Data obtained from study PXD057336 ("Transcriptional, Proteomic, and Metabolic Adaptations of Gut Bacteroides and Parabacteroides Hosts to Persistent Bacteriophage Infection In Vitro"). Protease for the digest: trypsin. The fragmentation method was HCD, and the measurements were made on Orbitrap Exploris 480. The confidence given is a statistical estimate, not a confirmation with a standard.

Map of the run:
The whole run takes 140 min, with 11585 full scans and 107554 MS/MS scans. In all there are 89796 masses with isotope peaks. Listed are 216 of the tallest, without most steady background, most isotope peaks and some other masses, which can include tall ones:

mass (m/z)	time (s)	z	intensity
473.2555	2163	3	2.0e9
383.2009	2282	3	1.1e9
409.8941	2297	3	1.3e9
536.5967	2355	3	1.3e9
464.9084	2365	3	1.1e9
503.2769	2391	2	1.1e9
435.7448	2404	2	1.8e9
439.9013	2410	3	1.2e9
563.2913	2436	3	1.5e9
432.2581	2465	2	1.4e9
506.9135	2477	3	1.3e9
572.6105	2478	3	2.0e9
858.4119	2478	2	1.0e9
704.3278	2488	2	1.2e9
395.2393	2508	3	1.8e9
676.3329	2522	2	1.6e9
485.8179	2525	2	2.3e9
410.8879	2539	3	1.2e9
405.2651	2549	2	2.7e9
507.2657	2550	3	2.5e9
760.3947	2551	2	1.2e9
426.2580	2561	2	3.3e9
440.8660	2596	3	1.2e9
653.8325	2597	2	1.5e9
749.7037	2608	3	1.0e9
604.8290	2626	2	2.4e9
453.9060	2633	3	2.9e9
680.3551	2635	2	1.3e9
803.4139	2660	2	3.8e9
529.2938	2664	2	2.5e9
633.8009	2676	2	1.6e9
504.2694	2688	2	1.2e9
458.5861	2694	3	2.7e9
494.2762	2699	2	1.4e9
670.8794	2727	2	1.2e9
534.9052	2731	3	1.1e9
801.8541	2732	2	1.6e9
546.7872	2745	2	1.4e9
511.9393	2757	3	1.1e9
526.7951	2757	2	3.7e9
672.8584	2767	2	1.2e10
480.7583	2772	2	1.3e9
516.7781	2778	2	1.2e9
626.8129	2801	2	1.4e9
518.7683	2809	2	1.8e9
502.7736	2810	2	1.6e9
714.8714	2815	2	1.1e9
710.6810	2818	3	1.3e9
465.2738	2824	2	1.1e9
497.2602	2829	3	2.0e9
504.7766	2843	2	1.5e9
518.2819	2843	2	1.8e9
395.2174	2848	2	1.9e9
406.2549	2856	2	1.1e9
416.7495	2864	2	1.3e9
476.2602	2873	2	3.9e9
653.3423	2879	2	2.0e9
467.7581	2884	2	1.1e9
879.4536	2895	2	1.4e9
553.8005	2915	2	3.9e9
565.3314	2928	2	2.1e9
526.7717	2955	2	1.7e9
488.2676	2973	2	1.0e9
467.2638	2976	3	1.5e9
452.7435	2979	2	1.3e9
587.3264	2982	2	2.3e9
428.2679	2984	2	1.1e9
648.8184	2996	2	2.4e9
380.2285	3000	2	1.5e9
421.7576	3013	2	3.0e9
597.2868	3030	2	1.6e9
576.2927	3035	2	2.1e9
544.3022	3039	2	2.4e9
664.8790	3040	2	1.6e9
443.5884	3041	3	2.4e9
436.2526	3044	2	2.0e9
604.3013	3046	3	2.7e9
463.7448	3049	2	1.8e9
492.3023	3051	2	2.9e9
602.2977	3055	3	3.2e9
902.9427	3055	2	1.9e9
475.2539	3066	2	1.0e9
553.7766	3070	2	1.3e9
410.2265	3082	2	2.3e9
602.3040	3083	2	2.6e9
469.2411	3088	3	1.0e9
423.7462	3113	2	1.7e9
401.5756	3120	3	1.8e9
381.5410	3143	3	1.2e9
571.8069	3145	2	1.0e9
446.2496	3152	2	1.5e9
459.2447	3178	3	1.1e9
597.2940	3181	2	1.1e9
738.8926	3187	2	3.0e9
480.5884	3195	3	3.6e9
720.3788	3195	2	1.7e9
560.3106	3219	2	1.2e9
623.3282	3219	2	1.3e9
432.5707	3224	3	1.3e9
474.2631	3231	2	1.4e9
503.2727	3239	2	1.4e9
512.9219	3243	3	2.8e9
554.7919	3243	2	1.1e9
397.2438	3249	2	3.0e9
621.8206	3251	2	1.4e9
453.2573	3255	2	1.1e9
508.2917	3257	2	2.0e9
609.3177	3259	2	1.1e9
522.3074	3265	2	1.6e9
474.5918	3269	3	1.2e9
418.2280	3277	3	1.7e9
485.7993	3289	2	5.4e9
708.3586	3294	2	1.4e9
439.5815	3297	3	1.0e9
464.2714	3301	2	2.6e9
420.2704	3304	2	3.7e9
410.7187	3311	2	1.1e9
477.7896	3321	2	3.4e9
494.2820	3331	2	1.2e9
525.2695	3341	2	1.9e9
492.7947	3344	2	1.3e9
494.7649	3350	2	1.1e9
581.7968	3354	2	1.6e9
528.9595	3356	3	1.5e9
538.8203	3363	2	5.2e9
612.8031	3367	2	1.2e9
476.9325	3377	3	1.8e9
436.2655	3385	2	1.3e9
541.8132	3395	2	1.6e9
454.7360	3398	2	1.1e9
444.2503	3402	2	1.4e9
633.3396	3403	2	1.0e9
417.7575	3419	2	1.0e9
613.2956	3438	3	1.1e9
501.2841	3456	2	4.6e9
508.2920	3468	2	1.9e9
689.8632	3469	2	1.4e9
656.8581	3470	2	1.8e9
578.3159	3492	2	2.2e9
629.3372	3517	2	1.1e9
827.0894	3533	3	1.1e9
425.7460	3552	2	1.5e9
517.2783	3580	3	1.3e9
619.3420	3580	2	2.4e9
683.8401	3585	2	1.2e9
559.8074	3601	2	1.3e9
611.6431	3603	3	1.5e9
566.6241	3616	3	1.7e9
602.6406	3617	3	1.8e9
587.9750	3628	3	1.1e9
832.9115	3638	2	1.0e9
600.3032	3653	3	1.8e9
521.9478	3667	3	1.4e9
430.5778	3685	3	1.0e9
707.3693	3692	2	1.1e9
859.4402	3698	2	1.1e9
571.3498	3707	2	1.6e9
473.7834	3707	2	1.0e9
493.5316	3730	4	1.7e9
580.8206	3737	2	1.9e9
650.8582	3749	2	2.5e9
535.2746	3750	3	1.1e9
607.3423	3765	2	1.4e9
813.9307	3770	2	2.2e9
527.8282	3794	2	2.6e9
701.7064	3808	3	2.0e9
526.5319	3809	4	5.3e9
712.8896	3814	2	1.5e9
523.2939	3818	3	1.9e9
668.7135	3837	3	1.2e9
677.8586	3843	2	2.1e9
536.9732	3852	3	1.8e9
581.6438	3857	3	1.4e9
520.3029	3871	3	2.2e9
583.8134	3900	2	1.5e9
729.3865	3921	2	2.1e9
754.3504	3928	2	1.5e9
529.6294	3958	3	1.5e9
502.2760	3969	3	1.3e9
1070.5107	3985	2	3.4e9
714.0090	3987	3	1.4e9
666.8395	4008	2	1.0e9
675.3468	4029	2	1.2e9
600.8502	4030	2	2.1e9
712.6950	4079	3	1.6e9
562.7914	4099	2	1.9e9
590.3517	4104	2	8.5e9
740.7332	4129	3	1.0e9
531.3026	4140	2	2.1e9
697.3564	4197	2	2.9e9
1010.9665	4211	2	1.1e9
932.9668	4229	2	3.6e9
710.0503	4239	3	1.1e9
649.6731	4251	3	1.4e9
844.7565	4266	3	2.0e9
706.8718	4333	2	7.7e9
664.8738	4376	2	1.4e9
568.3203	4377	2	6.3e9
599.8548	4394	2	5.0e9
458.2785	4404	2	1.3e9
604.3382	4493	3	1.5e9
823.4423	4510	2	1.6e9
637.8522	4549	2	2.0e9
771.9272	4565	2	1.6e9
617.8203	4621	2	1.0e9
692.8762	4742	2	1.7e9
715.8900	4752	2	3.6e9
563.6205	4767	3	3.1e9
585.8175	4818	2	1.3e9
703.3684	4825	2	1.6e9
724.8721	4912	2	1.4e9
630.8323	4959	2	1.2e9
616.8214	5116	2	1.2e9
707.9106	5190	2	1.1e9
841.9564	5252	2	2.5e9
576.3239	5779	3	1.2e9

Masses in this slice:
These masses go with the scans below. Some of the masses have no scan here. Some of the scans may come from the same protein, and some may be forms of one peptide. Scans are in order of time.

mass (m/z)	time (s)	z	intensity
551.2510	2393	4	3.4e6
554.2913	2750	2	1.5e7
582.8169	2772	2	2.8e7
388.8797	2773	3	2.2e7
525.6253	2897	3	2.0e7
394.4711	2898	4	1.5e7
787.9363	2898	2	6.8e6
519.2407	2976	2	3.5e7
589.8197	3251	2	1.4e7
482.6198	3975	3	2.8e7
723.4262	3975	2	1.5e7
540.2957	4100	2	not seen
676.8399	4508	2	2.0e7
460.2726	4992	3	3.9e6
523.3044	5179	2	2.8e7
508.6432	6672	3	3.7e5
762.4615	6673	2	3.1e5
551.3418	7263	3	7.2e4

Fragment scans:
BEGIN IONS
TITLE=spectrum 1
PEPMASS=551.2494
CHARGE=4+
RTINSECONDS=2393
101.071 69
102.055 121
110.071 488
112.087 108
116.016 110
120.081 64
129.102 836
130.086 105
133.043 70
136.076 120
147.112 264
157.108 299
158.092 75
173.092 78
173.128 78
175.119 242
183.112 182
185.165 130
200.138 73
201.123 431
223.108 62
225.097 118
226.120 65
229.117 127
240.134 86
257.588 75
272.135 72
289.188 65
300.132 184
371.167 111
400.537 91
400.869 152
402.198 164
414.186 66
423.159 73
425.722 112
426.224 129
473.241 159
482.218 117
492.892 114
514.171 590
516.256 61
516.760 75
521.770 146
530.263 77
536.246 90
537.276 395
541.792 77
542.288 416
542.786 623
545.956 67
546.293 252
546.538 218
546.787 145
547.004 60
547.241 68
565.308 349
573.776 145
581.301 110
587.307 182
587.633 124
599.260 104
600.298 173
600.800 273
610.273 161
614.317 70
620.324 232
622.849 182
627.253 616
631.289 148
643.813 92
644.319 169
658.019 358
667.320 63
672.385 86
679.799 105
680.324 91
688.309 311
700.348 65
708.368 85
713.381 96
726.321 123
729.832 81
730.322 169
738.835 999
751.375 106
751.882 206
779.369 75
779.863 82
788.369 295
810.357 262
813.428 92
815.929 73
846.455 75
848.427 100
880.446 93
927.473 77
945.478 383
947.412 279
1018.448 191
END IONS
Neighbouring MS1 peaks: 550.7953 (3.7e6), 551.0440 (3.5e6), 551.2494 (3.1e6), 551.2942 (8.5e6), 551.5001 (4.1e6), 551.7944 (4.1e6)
Best hit: HSEC(cam)IVTNDKAHAEQFC(cam)R
Match confidence: 99%
Source protein: Gamma-glutamyl phosphate reductase (proA, A0AAQ0RQF1, Bacteroides intestinalis)
Peak identities: immonium Q (101.071); immonium E (102.055); immonium H (110.071); immonium R-NH3 (112.087); immonium F (120.081); immonium C(cam) (133.043); y1-H2O (157.108); y1-NH3 (158.092); y1 (175.119); b2 (225.097); b4++ (257.588); b7++ (414.186); y3 (482.218); y12+++ (492.892); b4 (514.171); y9++ (573.776); a5 (599.260); y4 (610.273); b5 (627.253); y10++ (631.289); y11-NH3++ (679.799); y11++ (688.309); b6 (726.321); y12-H2O++ (729.832); y12-NH3++ (730.322); y12++ (738.835); y13-H2O++ (779.369); y13-NH3++ (779.863); y13++ (788.369); y6 (810.357); y7 (947.412); y8 (1018.448)
Likely interfering peptide: RPPADYIGGR (2+, m/z 551.29): b5 (537.276); y5 (565.308); y7 (751.375); b7 (813.428); y8 (848.427); y9 (945.478)

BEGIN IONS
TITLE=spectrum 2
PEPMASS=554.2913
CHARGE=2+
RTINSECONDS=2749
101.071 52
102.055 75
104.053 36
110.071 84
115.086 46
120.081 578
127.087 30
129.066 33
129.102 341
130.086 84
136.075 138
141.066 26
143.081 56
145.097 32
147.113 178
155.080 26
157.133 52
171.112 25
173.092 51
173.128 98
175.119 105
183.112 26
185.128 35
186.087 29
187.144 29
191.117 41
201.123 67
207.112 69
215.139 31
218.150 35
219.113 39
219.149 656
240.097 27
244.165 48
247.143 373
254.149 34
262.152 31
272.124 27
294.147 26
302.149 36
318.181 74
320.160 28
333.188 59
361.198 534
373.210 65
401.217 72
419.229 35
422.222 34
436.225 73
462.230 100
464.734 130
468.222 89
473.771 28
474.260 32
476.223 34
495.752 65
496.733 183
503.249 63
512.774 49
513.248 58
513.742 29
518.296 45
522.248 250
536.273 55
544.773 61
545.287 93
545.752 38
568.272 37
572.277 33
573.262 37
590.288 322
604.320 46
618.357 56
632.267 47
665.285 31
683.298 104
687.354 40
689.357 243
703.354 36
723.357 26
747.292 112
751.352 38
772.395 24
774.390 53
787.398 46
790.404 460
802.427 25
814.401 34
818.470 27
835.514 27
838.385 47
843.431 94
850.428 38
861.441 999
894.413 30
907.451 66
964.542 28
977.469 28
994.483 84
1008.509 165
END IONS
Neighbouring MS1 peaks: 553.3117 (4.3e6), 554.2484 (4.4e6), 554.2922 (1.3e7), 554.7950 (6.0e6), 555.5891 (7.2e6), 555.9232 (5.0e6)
Best hit: VFATVQEASR
Match confidence: 99%
Source protein: Gamma-glutamyl phosphate reductase (proA, A0AAQ0RQF1, Bacteroides intestinalis)
Peak identities: immonium Q (101.071); immonium E (102.055); immonium F (120.081); internal AT-CO (145.097); internal AT-H2O (155.080); internal AT (173.092); internal TV-CO (173.128); y1 (175.119); internal TV-H2O (183.112); internal FA-CO (191.117); internal TV (201.123); internal FA (219.113); a2 (219.149); b2 (247.143); y2 (262.152); internal FAT-H2O (302.149); b3 (318.181); internal FAT (320.160); y3 (333.188); b4-H2O (401.217); b4 (419.229); y8-H2O++ (422.222); y4 (462.230); y9-H2O++ (495.752); b5 (518.296); prec-H2O++ (545.287); y5-H2O (572.277); y5-NH3 (573.262); y5 (590.288); y6 (689.357); y7-H2O (772.395); y7 (790.404); y8-H2O (843.431); y8 (861.441); y9 (1008.509)

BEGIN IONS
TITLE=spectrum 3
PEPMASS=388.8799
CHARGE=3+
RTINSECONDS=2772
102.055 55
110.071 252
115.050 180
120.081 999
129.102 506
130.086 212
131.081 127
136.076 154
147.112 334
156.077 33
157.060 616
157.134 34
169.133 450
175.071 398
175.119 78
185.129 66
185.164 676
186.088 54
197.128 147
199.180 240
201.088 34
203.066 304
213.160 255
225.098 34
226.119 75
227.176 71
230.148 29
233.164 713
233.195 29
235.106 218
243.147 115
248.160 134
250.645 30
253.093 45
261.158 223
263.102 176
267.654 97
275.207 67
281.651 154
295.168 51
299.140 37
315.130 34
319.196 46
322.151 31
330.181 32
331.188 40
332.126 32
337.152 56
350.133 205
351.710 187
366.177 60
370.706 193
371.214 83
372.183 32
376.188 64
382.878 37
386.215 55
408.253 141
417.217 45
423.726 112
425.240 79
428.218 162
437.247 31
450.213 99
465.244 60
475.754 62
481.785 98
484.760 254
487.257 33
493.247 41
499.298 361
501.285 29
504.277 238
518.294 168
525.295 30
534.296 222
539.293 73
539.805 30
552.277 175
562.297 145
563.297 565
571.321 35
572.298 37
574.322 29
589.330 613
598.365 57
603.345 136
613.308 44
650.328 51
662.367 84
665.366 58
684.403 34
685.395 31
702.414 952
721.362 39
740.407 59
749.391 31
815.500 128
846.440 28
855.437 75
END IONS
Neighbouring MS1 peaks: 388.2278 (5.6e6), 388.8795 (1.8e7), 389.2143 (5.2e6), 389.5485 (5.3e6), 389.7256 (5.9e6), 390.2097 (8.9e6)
Best hit: SDFILAENKK
Match confidence: 99%
Source protein: Gamma-glutamyl phosphate reductase (proA, A0AAQ0RQF1, Bacteroides intestinalis)
Peak identities: immonium E (102.055); immonium F (120.081); y1-H2O (129.102); y1-NH3 (130.086); y1 (147.112); a2 (175.071); b2 (203.066); y4-H2O++ (250.645); y2 (275.207); y5++ (295.168); internal AEN (315.130); b3-H2O (332.126); b3 (350.133); y6++ (351.710); internal DFI (376.188); prec-H2O+++ (382.878); y7++ (408.253); y8++ (481.785); y4 (518.294); y5-H2O (571.321); y5-NH3 (572.298); y5 (589.330); y6-H2O (684.403); y6 (702.414); y7 (815.500)

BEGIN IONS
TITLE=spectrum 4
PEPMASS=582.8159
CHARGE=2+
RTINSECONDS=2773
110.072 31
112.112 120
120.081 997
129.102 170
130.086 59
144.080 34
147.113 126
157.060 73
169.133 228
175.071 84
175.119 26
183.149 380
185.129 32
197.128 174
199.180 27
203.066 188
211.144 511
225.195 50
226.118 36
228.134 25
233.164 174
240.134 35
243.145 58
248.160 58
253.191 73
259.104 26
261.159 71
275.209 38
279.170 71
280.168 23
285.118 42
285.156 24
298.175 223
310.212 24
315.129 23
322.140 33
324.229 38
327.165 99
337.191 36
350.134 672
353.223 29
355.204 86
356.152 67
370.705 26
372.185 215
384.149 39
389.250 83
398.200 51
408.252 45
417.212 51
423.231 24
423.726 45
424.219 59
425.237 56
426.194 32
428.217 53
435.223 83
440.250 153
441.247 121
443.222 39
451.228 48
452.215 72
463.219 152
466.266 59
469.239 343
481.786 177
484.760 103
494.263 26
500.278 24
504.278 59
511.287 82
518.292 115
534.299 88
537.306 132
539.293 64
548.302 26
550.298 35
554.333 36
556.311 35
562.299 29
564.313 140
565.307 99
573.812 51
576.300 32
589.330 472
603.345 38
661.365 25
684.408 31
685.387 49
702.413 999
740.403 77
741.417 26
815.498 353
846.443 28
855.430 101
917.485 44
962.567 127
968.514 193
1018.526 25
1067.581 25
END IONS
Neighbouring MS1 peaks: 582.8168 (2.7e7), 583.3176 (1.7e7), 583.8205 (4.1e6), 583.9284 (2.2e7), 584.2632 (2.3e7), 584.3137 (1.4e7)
The same neutral mass as scan 3, in a different charge state and at about the same time. The peaks in common include scan 3's y1, y2, y4, y5, y6, y7, y7++ and y8++.
Best hit: SDFILAENKK
Match confidence: 99%
Source protein: Gamma-glutamyl phosphate reductase (proA, A0AAQ0RQF1, Bacteroides intestinalis)
Peak identities: immonium F (120.081); y1-H2O (129.102); y1-NH3 (130.086); y1 (147.113); a2 (175.071); internal LA (185.129); b2 (203.066); internal FI-CO (233.164); internal NK (243.145); internal FI (261.159); y2 (275.209); internal AEN (315.129); a3 (322.140); b3 (350.134); internal ENK (372.185); y3 (389.250); y7++ (408.252); internal LAEN (428.217); a4 (435.223); internal AENK (443.222); b4 (463.219); y8++ (481.786); y4-H2O (500.278); y4 (518.292); prec-H2O++ (573.812); b5 (576.300); y5 (589.330); y6-H2O (684.408); y6-NH3 (685.387); y6 (702.413); y7 (815.498); y8 (962.567); b9 (1018.526)

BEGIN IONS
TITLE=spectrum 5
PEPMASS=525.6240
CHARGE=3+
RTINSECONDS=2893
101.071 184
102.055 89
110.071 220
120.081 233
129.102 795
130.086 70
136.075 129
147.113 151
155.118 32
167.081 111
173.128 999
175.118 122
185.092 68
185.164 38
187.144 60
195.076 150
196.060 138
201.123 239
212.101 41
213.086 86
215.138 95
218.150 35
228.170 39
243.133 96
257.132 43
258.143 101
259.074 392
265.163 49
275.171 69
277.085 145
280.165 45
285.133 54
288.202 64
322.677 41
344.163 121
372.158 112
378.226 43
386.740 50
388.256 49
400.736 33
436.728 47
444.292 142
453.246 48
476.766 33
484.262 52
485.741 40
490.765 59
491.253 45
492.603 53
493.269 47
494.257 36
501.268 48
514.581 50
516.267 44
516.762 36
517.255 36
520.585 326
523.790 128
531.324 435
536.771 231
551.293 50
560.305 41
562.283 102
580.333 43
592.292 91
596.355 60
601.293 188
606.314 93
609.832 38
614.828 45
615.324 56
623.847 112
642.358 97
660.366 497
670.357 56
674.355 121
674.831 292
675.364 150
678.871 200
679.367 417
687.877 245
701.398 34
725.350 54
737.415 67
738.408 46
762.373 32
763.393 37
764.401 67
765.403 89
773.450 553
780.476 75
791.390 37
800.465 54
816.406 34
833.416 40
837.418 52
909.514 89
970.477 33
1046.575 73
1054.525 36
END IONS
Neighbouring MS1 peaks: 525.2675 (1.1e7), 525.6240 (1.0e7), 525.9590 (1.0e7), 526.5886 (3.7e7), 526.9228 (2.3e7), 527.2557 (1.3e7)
Best hit: TVQSIHEAIAHIQK
Match confidence: 99%
Source protein: Gamma-glutamyl phosphate reductase (proA, A0AAQ0RQF1, Bacteroides intestinalis)
Peak identities: immonium Q (101.071); immonium E (102.055); immonium H (110.071); y1-H2O (129.102); y1-NH3 (130.086); y1 (147.113); a2 (173.128); b2 (201.123); y2-NH3 (258.143); y2 (275.171); y3 (388.256); y9++ (523.790); y10++ (580.333); y5 (596.355); y11++ (623.847); y12-H2O++ (678.871); y12-NH3++ (679.367); y12++ (687.877); y13++ (737.415); y7 (780.476); y8 (909.514); y9 (1046.575)
Likely interfering peptide: KFKPEAVVIANETK (3+, m/z 525.30): y5 (562.283); y6 (675.364); b6 (701.398); b7 (800.465)

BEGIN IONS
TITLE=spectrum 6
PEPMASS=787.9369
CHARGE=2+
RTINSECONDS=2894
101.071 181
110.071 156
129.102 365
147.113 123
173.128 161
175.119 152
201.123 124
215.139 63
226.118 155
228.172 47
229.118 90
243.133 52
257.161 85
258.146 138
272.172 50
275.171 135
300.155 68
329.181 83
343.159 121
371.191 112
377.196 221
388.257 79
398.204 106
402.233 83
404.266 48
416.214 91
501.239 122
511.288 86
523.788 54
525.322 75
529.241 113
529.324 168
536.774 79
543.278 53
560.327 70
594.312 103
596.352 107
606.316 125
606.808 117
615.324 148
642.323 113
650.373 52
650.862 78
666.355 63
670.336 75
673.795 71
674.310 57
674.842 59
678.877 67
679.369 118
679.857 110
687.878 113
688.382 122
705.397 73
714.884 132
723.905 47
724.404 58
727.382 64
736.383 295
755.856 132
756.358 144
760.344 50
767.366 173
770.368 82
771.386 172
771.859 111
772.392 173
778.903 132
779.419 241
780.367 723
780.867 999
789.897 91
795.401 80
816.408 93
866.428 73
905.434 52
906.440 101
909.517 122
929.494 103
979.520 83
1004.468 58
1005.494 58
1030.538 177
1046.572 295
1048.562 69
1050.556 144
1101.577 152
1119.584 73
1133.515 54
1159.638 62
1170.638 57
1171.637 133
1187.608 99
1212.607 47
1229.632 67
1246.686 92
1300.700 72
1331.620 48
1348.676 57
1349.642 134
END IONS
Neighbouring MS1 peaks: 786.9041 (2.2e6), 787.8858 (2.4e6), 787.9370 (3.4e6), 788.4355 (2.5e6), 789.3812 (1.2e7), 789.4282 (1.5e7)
The same neutral mass as scan 5, at another charge and at about the same time. The peaks in common include that scan's y1, y2, y3, y5, y8, y9, y9++ and y12++.
Best hit: TVQSIHEAIAHIQK
Match confidence: 99%
Source protein: Gamma-glutamyl phosphate reductase (proA, A0AAQ0RQF1, Bacteroides intestinalis)
Peak identities: immonium Q (101.071); immonium H (110.071); y1-H2O (129.102); y1 (147.113); a2 (173.128); b2 (201.123); y2-H2O (257.161); y2-NH3 (258.146); y2 (275.171); b3 (329.181); y3 (388.257); b7++ (398.204); b4 (416.214); b5-H2O (511.288); y9++ (523.788); b11++ (594.312); y5 (596.352); b6 (666.355); y12-H2O++ (678.877); y12-NH3++ (679.369); y12++ (687.878); y12++ iso1 (688.382); b13++ (714.884); prec-NH3++ (779.419); b7 (795.401); b8 (866.428); y8 (909.517); b9 (979.520); y9 (1046.572); b10 (1050.556); b11 (1187.608); y11 (1246.686); b12 (1300.700)

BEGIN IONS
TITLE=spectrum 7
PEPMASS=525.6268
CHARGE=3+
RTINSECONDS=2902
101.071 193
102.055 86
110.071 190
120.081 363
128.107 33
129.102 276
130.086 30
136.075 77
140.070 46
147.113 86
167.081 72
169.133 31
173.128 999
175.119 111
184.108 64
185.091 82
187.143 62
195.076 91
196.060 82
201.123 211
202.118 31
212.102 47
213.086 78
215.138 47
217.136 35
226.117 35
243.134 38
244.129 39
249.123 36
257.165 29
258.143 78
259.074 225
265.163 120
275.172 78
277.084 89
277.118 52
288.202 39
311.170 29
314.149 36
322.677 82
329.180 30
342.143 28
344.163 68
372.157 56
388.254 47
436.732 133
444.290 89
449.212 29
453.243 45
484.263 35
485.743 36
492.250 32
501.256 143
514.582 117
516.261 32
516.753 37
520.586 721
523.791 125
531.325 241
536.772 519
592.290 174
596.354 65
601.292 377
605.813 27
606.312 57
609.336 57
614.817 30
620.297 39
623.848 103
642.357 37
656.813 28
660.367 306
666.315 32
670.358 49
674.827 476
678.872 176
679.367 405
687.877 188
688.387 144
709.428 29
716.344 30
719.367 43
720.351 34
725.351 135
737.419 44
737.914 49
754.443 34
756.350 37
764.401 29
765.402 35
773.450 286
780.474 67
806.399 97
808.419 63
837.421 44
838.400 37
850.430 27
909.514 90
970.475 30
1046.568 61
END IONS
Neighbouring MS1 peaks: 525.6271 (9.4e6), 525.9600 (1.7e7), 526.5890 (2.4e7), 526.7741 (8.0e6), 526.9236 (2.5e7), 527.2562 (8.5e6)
The same neutral mass as scan 6, in a different charge state and at about the same time. The peaks in common include that scan's y1, y2, y3, y5, y8, y9, y9++ and y12++.
Best hit: TVQSIHEAIAHIQK
Match confidence: 99%
Source protein: Gamma-glutamyl phosphate reductase (proA, A0AAQ0RQF1, Bacteroides intestinalis)
Peak identities: immonium Q (101.071); immonium E (102.055); immonium H (110.071); y1-H2O (129.102); y1-NH3 (130.086); y1 (147.113); a2 (173.128); b2 (201.123); y2-NH3 (258.143); y2 (275.172); b3-H2O (311.170); b3 (329.180); y3 (388.254); y9++ (523.791); y5 (596.354); y11++ (623.848); y12-H2O++ (678.872); y12-NH3++ (679.367); y12++ (687.877); y6 (709.428); y13++ (737.419); y13++ iso1 (737.914); y7 (780.474); y8 (909.514); y9 (1046.568)

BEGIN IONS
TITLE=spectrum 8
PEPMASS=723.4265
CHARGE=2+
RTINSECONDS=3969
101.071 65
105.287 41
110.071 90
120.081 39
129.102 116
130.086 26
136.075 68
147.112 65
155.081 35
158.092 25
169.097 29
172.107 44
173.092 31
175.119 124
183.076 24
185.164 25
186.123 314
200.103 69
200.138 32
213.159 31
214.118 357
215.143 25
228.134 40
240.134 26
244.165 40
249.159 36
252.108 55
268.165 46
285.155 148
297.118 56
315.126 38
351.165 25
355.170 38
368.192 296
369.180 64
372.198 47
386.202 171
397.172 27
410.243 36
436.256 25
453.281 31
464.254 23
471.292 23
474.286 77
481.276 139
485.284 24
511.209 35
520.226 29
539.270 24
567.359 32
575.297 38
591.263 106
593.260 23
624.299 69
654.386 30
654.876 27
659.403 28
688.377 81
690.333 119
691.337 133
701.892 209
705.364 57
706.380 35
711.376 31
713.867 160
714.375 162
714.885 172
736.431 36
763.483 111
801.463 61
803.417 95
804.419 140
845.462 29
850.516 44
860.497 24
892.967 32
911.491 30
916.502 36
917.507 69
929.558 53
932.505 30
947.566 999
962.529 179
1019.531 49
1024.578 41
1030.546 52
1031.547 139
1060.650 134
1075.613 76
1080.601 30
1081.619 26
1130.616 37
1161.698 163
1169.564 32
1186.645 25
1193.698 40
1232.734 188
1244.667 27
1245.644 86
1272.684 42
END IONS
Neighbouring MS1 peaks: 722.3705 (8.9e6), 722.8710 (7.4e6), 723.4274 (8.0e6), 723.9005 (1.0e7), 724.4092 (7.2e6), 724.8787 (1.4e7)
Best hit: NVATLPSPVGHILK
Match confidence: 99%
Source protein: Gamma-glutamyl phosphate reductase (proA, A0AAQ0RQF1, Bacteroides intestinalis)
Peak identities: immonium H (110.071); y1-H2O (129.102); y1-NH3 (130.086); y1 (147.112); internal AT-H2O (155.081); internal AT (173.092); a2 (186.123); b2 (214.118); b3 (285.155); b4-H2O (368.192); b4-NH3 (369.180); b4 (386.202); y9++ (474.286); b5-H2O (481.276); y5 (567.359); y7 (763.483); y8 (850.516); y9-H2O (929.558); y9 (947.566); y10 (1060.650); y11 (1161.698); b12 (1186.645); y12 (1232.734)
Likely interfering peptide: TNRIPESIITFR (2+, m/z 723.90): y1 (175.119); b3 (372.198); b4 (485.284); b6 (711.376); y6 (736.431); b8 (911.491); y8 (962.529); b9 (1024.578); y9 (1075.613); b11 (1272.684)

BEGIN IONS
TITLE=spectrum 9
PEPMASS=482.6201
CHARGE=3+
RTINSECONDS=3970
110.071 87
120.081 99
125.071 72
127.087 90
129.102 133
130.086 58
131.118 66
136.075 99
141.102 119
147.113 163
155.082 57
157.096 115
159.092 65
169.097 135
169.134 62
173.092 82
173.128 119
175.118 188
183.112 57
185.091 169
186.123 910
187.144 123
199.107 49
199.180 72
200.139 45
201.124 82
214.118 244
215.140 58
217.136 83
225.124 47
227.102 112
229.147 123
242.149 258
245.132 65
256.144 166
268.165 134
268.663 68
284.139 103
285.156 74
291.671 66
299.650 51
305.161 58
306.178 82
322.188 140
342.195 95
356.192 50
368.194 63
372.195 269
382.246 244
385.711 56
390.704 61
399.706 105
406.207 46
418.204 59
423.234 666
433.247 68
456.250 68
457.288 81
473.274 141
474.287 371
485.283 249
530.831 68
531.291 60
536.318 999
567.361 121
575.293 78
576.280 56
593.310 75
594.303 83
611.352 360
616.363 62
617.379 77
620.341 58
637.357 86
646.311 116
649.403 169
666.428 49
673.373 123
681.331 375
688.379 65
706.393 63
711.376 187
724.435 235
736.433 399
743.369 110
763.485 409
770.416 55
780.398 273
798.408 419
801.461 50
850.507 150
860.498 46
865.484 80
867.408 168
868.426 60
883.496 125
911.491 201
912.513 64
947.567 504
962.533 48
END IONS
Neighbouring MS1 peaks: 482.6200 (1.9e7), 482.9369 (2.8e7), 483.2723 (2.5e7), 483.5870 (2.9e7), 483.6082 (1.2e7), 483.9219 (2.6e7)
The same neutral mass as scan 8, in a different charge state and at about the same time. The peaks in common include scan 8's b2, b3, y1, y5, y7, y8, y9 and y9++.
Best hit: NVATLPSPVGHILK
Match confidence: 99%
Source protein: Gamma-glutamyl phosphate reductase (proA, A0AAQ0RQF1, Bacteroides intestinalis)
Peak identities: immonium H (110.071); y1-H2O (129.102); y1-NH3 (130.086); y1 (147.113); a2 (186.123); y3++ (187.144); b2 (214.118); b3 (285.156); b4-H2O (368.194); y7++ (382.246); y9++ (474.287); y10++ (530.831); y5 (567.361); internal PSPVGH (575.293); internal PVGHIL (617.379); y6-NH3 (649.403); y6 (666.428); y7 (763.485); y8 (850.507); y9 (947.567)
Likely interfering peptide: TNRIPESIITFR (3+, m/z 482.94): y1 (175.118); y2 (322.188); y3 (423.234); b4 (485.283); y4 (536.318); b6 (711.376); y6 (736.433); b7 (798.408); b8 (911.491); y8 (962.533)

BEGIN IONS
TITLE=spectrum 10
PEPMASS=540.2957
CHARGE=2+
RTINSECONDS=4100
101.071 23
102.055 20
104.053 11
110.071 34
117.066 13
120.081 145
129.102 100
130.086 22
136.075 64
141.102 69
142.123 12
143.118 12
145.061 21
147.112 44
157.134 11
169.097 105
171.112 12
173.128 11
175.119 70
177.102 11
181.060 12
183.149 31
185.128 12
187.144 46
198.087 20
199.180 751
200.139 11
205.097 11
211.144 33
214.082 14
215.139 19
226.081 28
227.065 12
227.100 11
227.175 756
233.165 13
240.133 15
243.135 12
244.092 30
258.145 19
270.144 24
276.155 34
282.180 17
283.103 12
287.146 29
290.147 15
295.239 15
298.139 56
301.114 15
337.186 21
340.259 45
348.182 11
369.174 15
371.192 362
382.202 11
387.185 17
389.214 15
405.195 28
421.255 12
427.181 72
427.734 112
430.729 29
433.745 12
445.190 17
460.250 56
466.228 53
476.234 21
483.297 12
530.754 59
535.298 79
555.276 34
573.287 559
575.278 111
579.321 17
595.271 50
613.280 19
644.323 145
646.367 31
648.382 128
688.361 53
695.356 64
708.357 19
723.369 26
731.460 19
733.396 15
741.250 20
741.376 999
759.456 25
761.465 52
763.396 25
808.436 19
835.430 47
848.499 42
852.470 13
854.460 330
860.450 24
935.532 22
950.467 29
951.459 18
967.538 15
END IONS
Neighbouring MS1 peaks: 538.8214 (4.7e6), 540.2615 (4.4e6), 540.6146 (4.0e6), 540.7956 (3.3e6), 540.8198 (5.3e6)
Best hit: GSSSLINFVR
Match confidence: 90%
Source protein: Gamma-glutamyl phosphate reductase (proA, A0AAQ0RQF1, Bacteroides intestinalis)
Peak identities: a2 (117.066); immonium F (120.081); b2 (145.061); y1 (175.119); b3-H2O (214.082); b4-H2O (301.114); y3 (421.255); y4 (535.298); y5 (648.382); y6 (761.465); y7 (848.499); y8 (935.532)
Likely interfering peptide: QDFLDAVDR (2+, m/z 539.76): b2 (244.092); y2 (290.147); y3 (389.214); y4 (460.250); y5 (575.278); y6 (688.361); y7 (835.430)

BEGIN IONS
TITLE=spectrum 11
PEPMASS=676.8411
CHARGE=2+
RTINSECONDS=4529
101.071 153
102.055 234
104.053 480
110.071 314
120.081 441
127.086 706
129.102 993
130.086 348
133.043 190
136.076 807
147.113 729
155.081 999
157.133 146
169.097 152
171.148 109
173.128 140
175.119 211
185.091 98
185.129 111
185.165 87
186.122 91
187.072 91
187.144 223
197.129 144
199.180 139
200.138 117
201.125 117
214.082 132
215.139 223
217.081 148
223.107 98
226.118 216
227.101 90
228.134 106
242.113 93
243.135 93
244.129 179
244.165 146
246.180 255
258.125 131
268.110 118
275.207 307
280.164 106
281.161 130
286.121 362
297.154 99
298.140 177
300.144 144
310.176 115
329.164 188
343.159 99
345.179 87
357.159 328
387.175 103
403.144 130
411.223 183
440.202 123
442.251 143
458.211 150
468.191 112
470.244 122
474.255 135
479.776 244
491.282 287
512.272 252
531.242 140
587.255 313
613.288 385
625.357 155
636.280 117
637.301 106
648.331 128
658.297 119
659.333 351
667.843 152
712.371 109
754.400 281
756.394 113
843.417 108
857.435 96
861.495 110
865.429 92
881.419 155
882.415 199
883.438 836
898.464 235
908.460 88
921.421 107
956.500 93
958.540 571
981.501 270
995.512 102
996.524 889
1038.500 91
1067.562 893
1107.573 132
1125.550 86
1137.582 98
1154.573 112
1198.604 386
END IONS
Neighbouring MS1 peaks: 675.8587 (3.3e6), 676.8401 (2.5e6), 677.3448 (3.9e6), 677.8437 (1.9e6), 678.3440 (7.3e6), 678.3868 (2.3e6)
Best hit: GPMALEELTTYK
Match confidence: 99%
Source protein: Gamma-glutamyl phosphate reductase (proA, A0AAQ0RQF1, Bacteroides intestinalis)
Peak identities: immonium E (102.055); immonium M (104.053); a2 (127.086); y1-H2O (129.102); y1-NH3 (130.086); immonium Y (136.076); y1 (147.113); b2 (155.081); internal AL-CO (157.133); internal AL (185.129); internal LT-CO (187.144); internal LT-H2O (197.129); internal LT (215.139); internal LE (243.135); a3 (258.125); b3-H2O (268.110); b3 (286.121); y2 (310.176); a4 (329.164); b4 (357.159); y3 (411.223); a5 (442.251); b5 (470.244); y4 (512.272); y5 (625.357); y11++ (648.331); y6 (754.400); y7-H2O (865.429); y7 (883.438); y8 (996.524); y9 (1067.562); y10 (1198.604)

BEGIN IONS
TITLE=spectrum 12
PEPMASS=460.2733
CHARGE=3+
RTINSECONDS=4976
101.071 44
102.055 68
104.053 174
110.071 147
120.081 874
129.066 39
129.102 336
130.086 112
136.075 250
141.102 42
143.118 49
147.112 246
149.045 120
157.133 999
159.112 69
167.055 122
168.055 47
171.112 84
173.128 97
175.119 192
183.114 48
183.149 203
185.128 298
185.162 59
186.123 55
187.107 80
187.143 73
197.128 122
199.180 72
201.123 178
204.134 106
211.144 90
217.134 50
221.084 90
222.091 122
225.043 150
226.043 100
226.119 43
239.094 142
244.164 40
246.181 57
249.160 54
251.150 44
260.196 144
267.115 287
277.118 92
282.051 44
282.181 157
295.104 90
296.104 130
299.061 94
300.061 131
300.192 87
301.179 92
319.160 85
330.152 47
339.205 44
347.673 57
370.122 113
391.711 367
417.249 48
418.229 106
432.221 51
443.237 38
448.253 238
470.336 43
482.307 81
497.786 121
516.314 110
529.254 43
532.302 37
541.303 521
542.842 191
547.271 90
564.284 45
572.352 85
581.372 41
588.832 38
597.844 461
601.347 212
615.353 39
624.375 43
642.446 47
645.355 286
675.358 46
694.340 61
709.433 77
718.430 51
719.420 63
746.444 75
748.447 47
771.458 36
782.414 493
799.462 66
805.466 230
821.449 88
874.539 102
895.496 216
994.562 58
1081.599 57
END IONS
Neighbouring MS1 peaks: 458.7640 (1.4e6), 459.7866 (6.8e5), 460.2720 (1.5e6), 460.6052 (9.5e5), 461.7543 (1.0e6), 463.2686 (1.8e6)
Best hit: AIISVIHEVLER
Match confidence: 99%
Source protein: Gamma-glutamyl phosphate reductase (proA, A0AAQ0RQF1, Bacteroides intestinalis)
Peak identities: immonium E (102.055); immonium H (110.071); a2 (157.133); y1 (175.119); b2 (185.128); internal ISV-H2O (282.181); internal ISV (300.192); y6++ (391.711); y3 (417.249); y7++ (448.253); y8++ (497.786); y4 (516.314); y9-H2O++ (532.302); y9++ (541.303); y10++ (597.844); y5 (645.355); y6 (782.414); y7 (895.496); y8 (994.562); y9 (1081.599)

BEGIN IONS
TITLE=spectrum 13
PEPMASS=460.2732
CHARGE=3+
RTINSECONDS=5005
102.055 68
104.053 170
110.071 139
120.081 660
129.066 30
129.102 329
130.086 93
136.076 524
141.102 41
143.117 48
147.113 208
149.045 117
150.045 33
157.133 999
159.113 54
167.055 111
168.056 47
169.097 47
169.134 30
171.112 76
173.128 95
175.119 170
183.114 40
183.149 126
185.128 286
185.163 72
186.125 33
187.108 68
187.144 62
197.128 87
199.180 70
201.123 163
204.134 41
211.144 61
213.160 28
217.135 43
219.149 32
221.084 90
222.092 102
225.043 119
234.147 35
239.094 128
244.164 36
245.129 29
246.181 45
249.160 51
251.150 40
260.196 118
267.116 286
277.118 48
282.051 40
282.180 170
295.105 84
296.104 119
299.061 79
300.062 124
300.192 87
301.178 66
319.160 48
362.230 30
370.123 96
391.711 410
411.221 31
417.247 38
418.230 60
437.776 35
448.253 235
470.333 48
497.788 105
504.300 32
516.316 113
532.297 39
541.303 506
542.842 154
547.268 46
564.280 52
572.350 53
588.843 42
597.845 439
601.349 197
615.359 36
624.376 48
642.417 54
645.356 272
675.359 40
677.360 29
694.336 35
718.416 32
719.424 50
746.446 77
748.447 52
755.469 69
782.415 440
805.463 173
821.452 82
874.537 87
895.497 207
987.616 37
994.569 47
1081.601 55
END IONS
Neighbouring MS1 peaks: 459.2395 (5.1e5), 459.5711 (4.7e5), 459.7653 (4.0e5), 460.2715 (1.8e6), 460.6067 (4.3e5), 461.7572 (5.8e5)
The same precursor as scan 12 and at about the same time. Recurring here: that scan's y6++, y7, y7++, y8, y8++, y9, y9++ and y10++.
Best hit: AIISVIHEVLER
Match confidence: 99%
Source protein: Gamma-glutamyl phosphate reductase (proA, A0AAQ0RQF1, Bacteroides intestinalis)
Peak identities: immonium E (102.055); immonium H (110.071); a2 (157.133); y1 (175.119); b2 (185.128); internal ISV-H2O (282.180); internal ISV (300.192); y6++ (391.711); y3 (417.247); y7++ (448.253); y8++ (497.788); y4 (516.316); y9-H2O++ (532.297); y9++ (541.303); y10-H2O++ (588.843); y10++ (597.845); y5 (645.356); y6 (782.415); y7 (895.497); y8 (994.569); y9 (1081.601)

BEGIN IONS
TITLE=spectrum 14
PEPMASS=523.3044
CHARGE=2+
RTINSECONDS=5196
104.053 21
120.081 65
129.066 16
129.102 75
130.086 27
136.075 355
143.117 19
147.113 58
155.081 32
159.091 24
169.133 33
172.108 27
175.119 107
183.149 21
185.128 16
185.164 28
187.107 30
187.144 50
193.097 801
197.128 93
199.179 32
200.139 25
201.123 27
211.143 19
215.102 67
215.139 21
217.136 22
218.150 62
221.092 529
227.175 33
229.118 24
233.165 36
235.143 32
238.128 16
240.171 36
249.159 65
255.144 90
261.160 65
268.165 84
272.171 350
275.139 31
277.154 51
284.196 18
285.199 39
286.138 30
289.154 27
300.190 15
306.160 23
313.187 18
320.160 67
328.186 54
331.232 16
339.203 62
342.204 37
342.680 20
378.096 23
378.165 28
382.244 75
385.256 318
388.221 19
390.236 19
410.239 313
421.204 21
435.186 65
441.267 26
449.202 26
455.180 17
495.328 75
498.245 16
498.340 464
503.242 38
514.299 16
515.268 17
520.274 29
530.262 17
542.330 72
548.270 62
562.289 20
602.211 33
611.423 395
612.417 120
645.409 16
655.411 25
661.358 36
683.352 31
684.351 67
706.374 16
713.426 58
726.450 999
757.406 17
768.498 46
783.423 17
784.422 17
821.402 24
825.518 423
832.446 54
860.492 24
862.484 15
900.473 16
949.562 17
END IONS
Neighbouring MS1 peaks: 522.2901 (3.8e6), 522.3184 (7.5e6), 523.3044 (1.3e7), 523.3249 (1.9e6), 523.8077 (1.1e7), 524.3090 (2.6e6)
Best hit: GYVDLLIPR
Match confidence: 95%
Source protein: Gamma-glutamyl phosphate reductase (proA, A0AAQ0RQF1, Bacteroides intestinalis)
Peak identities: immonium Y (136.075); y1 (175.119); internal IP-CO (183.149); internal VD-CO (187.107); a2 (193.097); internal LL-CO (199.179); internal DL-CO (201.123); internal IP (211.143); internal VD (215.102); b2 (221.092); internal LL (227.175); internal DL (229.118); y2-NH3 (255.144); y2 (272.171); b3 (320.160); internal VDL (328.186); internal DLL (342.204); internal YVD (378.165); y3 (385.256); b4 (435.186); internal VDLL (441.267); y4 (498.340); prec-H2O++ (514.299); a5 (520.274); b5-H2O (530.262); b5 (548.270); y5 (611.423); b6 (661.358); y6 (726.450); y7 (825.518)

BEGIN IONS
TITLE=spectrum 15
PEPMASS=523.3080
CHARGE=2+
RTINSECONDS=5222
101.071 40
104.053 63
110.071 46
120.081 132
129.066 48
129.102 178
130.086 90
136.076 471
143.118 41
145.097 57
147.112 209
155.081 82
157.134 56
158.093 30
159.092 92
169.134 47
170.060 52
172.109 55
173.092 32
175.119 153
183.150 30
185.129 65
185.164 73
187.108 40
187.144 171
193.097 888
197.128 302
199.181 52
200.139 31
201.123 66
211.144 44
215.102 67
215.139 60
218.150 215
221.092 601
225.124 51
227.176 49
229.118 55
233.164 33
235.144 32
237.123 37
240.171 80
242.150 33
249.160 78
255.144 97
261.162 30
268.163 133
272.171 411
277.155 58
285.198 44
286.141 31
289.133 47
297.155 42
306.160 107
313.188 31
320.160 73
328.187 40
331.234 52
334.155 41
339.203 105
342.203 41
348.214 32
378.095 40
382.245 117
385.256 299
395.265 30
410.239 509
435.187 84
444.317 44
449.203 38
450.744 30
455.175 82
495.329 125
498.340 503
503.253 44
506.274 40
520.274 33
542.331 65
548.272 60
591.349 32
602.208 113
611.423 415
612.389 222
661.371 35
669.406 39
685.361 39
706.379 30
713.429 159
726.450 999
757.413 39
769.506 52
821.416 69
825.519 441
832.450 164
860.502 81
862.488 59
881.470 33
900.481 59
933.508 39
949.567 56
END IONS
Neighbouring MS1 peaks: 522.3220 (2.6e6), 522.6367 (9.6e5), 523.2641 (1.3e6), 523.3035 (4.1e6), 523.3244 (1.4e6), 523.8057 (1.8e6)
The same precursor as scan 14 and at about the same time. Recurring here: that scan's b5, y1, y2, y3, y4, y5, y6 and y7.
Best hit: GYVDLLIPR
Match confidence: 95%
Source protein: Gamma-glutamyl phosphate reductase (proA, A0AAQ0RQF1, Bacteroides intestinalis)
Peak identities: immonium Y (136.076); y1-NH3 (158.093); y1 (175.119); internal IP-CO (183.150); internal VD-CO (187.108); a2 (193.097); internal LL-CO (199.181); internal DL-CO (201.123); internal IP (211.144); internal VD (215.102); b2 (221.092); internal LL (227.176); internal DL (229.118); y2-NH3 (255.144); y2 (272.171); b3 (320.160); internal VDL (328.187); internal DLL (342.203); y3 (385.256); b4 (435.187); y4 (498.340); a5 (520.274); b5 (548.272); y5 (611.423); y6 (726.450); y7 (825.519)

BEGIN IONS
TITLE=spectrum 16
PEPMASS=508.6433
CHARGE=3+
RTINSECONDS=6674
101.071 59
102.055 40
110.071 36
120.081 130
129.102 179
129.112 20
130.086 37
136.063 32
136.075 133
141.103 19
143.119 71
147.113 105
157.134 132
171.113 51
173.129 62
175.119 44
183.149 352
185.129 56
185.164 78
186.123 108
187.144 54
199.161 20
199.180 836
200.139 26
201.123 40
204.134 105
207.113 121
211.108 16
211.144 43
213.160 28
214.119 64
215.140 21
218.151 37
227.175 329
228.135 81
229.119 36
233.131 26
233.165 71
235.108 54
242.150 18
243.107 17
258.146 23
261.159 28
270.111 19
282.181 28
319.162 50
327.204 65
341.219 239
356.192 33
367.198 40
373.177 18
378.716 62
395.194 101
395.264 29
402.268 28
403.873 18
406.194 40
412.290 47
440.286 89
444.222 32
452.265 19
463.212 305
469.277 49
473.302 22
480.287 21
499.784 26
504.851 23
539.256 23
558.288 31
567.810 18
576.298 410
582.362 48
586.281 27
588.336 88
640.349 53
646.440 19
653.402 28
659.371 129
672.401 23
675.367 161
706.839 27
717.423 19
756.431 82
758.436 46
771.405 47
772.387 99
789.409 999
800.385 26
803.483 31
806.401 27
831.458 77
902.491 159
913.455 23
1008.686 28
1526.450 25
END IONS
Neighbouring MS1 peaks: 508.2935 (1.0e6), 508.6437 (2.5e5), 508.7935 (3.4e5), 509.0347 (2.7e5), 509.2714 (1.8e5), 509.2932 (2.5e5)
Best hit: INQILLAVADAALAK
Match confidence: 90%
Source protein: Gamma-glutamyl phosphate reductase (proA, A0AAQ0RQF1, Bacteroides intestinalis)
Peak identities: immonium Q (101.071); y1-H2O (129.102); y1-NH3 (130.086); y1 (147.113); a2 (200.139); y2-NH3 (201.123); b2-NH3 (211.108); y2 (218.151); b2 (228.135); b3 (356.192); y4 (402.268); b4 (469.277); y5 (473.302); b5 (582.362); y6 (588.336); y7 (659.371); y8 (758.436)
Likely interfering peptide: IINVLGSDGK (2+, m/z 508.29): y2 (204.134); b2 (227.175); y3 (319.162); b3 (341.219); y4 (406.194); b4 (440.286); y5 (463.212); y6 (576.298); y7 (675.367); y8 (789.409); y9 (902.491)

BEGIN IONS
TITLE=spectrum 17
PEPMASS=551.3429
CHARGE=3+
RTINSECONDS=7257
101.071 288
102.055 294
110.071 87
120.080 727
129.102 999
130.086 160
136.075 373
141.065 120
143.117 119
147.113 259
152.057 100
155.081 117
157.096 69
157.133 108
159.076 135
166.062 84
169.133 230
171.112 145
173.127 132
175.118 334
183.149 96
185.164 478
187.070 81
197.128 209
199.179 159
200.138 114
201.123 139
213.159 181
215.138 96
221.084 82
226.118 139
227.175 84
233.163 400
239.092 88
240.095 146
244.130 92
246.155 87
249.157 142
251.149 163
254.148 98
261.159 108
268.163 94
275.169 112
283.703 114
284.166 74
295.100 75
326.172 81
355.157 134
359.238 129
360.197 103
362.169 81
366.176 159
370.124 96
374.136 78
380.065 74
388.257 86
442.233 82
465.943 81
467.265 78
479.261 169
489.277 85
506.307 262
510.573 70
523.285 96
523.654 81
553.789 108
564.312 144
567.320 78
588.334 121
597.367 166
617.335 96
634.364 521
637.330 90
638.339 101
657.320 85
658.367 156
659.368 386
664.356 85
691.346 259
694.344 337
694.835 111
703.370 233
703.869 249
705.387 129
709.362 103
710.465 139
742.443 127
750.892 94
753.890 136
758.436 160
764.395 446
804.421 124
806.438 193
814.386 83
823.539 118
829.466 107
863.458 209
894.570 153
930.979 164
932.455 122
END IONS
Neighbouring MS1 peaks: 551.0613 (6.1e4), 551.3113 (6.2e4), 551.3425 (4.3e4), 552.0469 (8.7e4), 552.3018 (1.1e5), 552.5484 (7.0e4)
Relative to scan 16, this peptide measures about 128.10 Da heavier. Recurring here: that scan's y1, y6, y7 and y8. Moved by the same mass: scan 16's b4 to 597.367 (b5 here), b5 to 710.465 (b6 here).
Best hit: KINQILLAVADAALAK
Match confidence: 90%
Source protein: Gamma-glutamyl phosphate reductase (proA, A0AAQ0RQF1, Bacteroides intestinalis)
Peak identities: immonium Q (101.071); y1-H2O (129.102); y1-NH3 (130.086); y1 (147.113); y2-H2O (200.138); y2-NH3 (201.123); b4-NH3 (467.265); y6 (588.334); b5 (597.367); y7 (659.368); b6 (710.465); y8 (758.436); b7 (823.539); y9 (829.466); b8 (894.570)
Likely interfering peptide: IHDLPDPEKLDNLAQFIAR (4+, m/z 552.04): y1 (175.118); y2 (246.155); b2 (251.149); y3 (359.238); b3 (366.176); b4 (479.261); y4 (506.307); y5 (634.364)

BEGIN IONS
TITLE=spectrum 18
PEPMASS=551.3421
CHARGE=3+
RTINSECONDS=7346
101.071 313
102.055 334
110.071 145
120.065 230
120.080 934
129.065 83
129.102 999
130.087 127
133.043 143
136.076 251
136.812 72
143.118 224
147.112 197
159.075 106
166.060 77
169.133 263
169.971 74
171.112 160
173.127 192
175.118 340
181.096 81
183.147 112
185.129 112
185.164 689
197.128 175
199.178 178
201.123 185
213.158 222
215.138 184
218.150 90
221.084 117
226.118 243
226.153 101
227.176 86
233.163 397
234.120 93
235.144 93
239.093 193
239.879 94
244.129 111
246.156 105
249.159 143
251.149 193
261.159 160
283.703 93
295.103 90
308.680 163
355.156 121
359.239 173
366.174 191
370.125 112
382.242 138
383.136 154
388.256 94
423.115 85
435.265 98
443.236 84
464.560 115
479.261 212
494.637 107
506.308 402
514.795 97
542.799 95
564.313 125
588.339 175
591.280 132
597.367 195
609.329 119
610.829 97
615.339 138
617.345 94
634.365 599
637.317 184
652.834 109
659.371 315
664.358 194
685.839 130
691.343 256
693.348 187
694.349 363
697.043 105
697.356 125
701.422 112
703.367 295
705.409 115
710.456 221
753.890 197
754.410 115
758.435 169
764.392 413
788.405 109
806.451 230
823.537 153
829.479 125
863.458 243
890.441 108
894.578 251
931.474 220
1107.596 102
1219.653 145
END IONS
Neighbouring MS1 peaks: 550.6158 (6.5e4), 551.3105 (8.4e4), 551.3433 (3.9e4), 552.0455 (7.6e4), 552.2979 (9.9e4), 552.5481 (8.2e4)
Same precursor as scan 17. The peaks in common include scan 17's b6, b7, b8, y1, y6, y7, y8 and y9.
Best hit: KINQILLAVADAALAK
Match confidence: 90%
Source protein: Gamma-glutamyl phosphate reductase (proA, A0AAQ0RQF1, Bacteroides intestinalis)
Peak identities: immonium Q (101.071); y1-H2O (129.102); y1-NH3 (130.087); y1 (147.112); y2-NH3 (201.123); y2 (218.150); y6 (588.339); b5 (597.367); y7 (659.371); b6 (710.456); y8 (758.435); b7 (823.537); y9 (829.479); b8 (894.578)
Likely interfering peptide: IHDLPDPEKLDNLAQFIAR (4+, m/z 552.05): y1 (175.118); y2 (246.156); b2 (251.149); y3 (359.239); b3 (366.174); b4 (479.261); y4 (506.308); y5 (634.365); b6 (691.343)

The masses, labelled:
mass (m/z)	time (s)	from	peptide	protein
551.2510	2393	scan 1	HSEC(cam)IVTNDKAHAEQFC(cam)R	proA
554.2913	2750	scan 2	VFATVQEASR	proA
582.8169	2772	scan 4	SDFILAENKK	proA
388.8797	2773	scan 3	SDFILAENKK	proA
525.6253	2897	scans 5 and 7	TVQSIHEAIAHIQK	proA
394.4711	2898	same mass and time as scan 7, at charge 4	TVQSIHEAIAHIQK	proA
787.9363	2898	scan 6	TVQSIHEAIAHIQK	proA
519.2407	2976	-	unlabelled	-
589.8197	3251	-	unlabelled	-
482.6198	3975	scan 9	NVATLPSPVGHILK	proA
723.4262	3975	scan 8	NVATLPSPVGHILK	proA
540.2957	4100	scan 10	GSSSLINFVR	proA
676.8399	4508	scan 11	GPMALEELTTYK	proA
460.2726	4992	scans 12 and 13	AIISVIHEVLER	proA
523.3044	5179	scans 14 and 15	GYVDLLIPR	proA
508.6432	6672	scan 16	INQILLAVADAALAK	proA
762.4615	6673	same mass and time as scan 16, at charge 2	INQILLAVADAALAK	proA
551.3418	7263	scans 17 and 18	KINQILLAVADAALAK	proA

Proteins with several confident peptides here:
- Scans 1, 2, 3, 4, 5, 6, 7, 8, 9, 10, 11, 12, 13, 14, 15, 16, 17 and 18: 11 peptides of Gamma-glutamyl phosphate reductase (proA, A0AAQ0RQF1, Bacteroides intestinalis). These scans cover residues 6-15, 24-49, 80-93, 152-163, 189-207, 320-333, 338-355 and 393-404 of its 415 residues.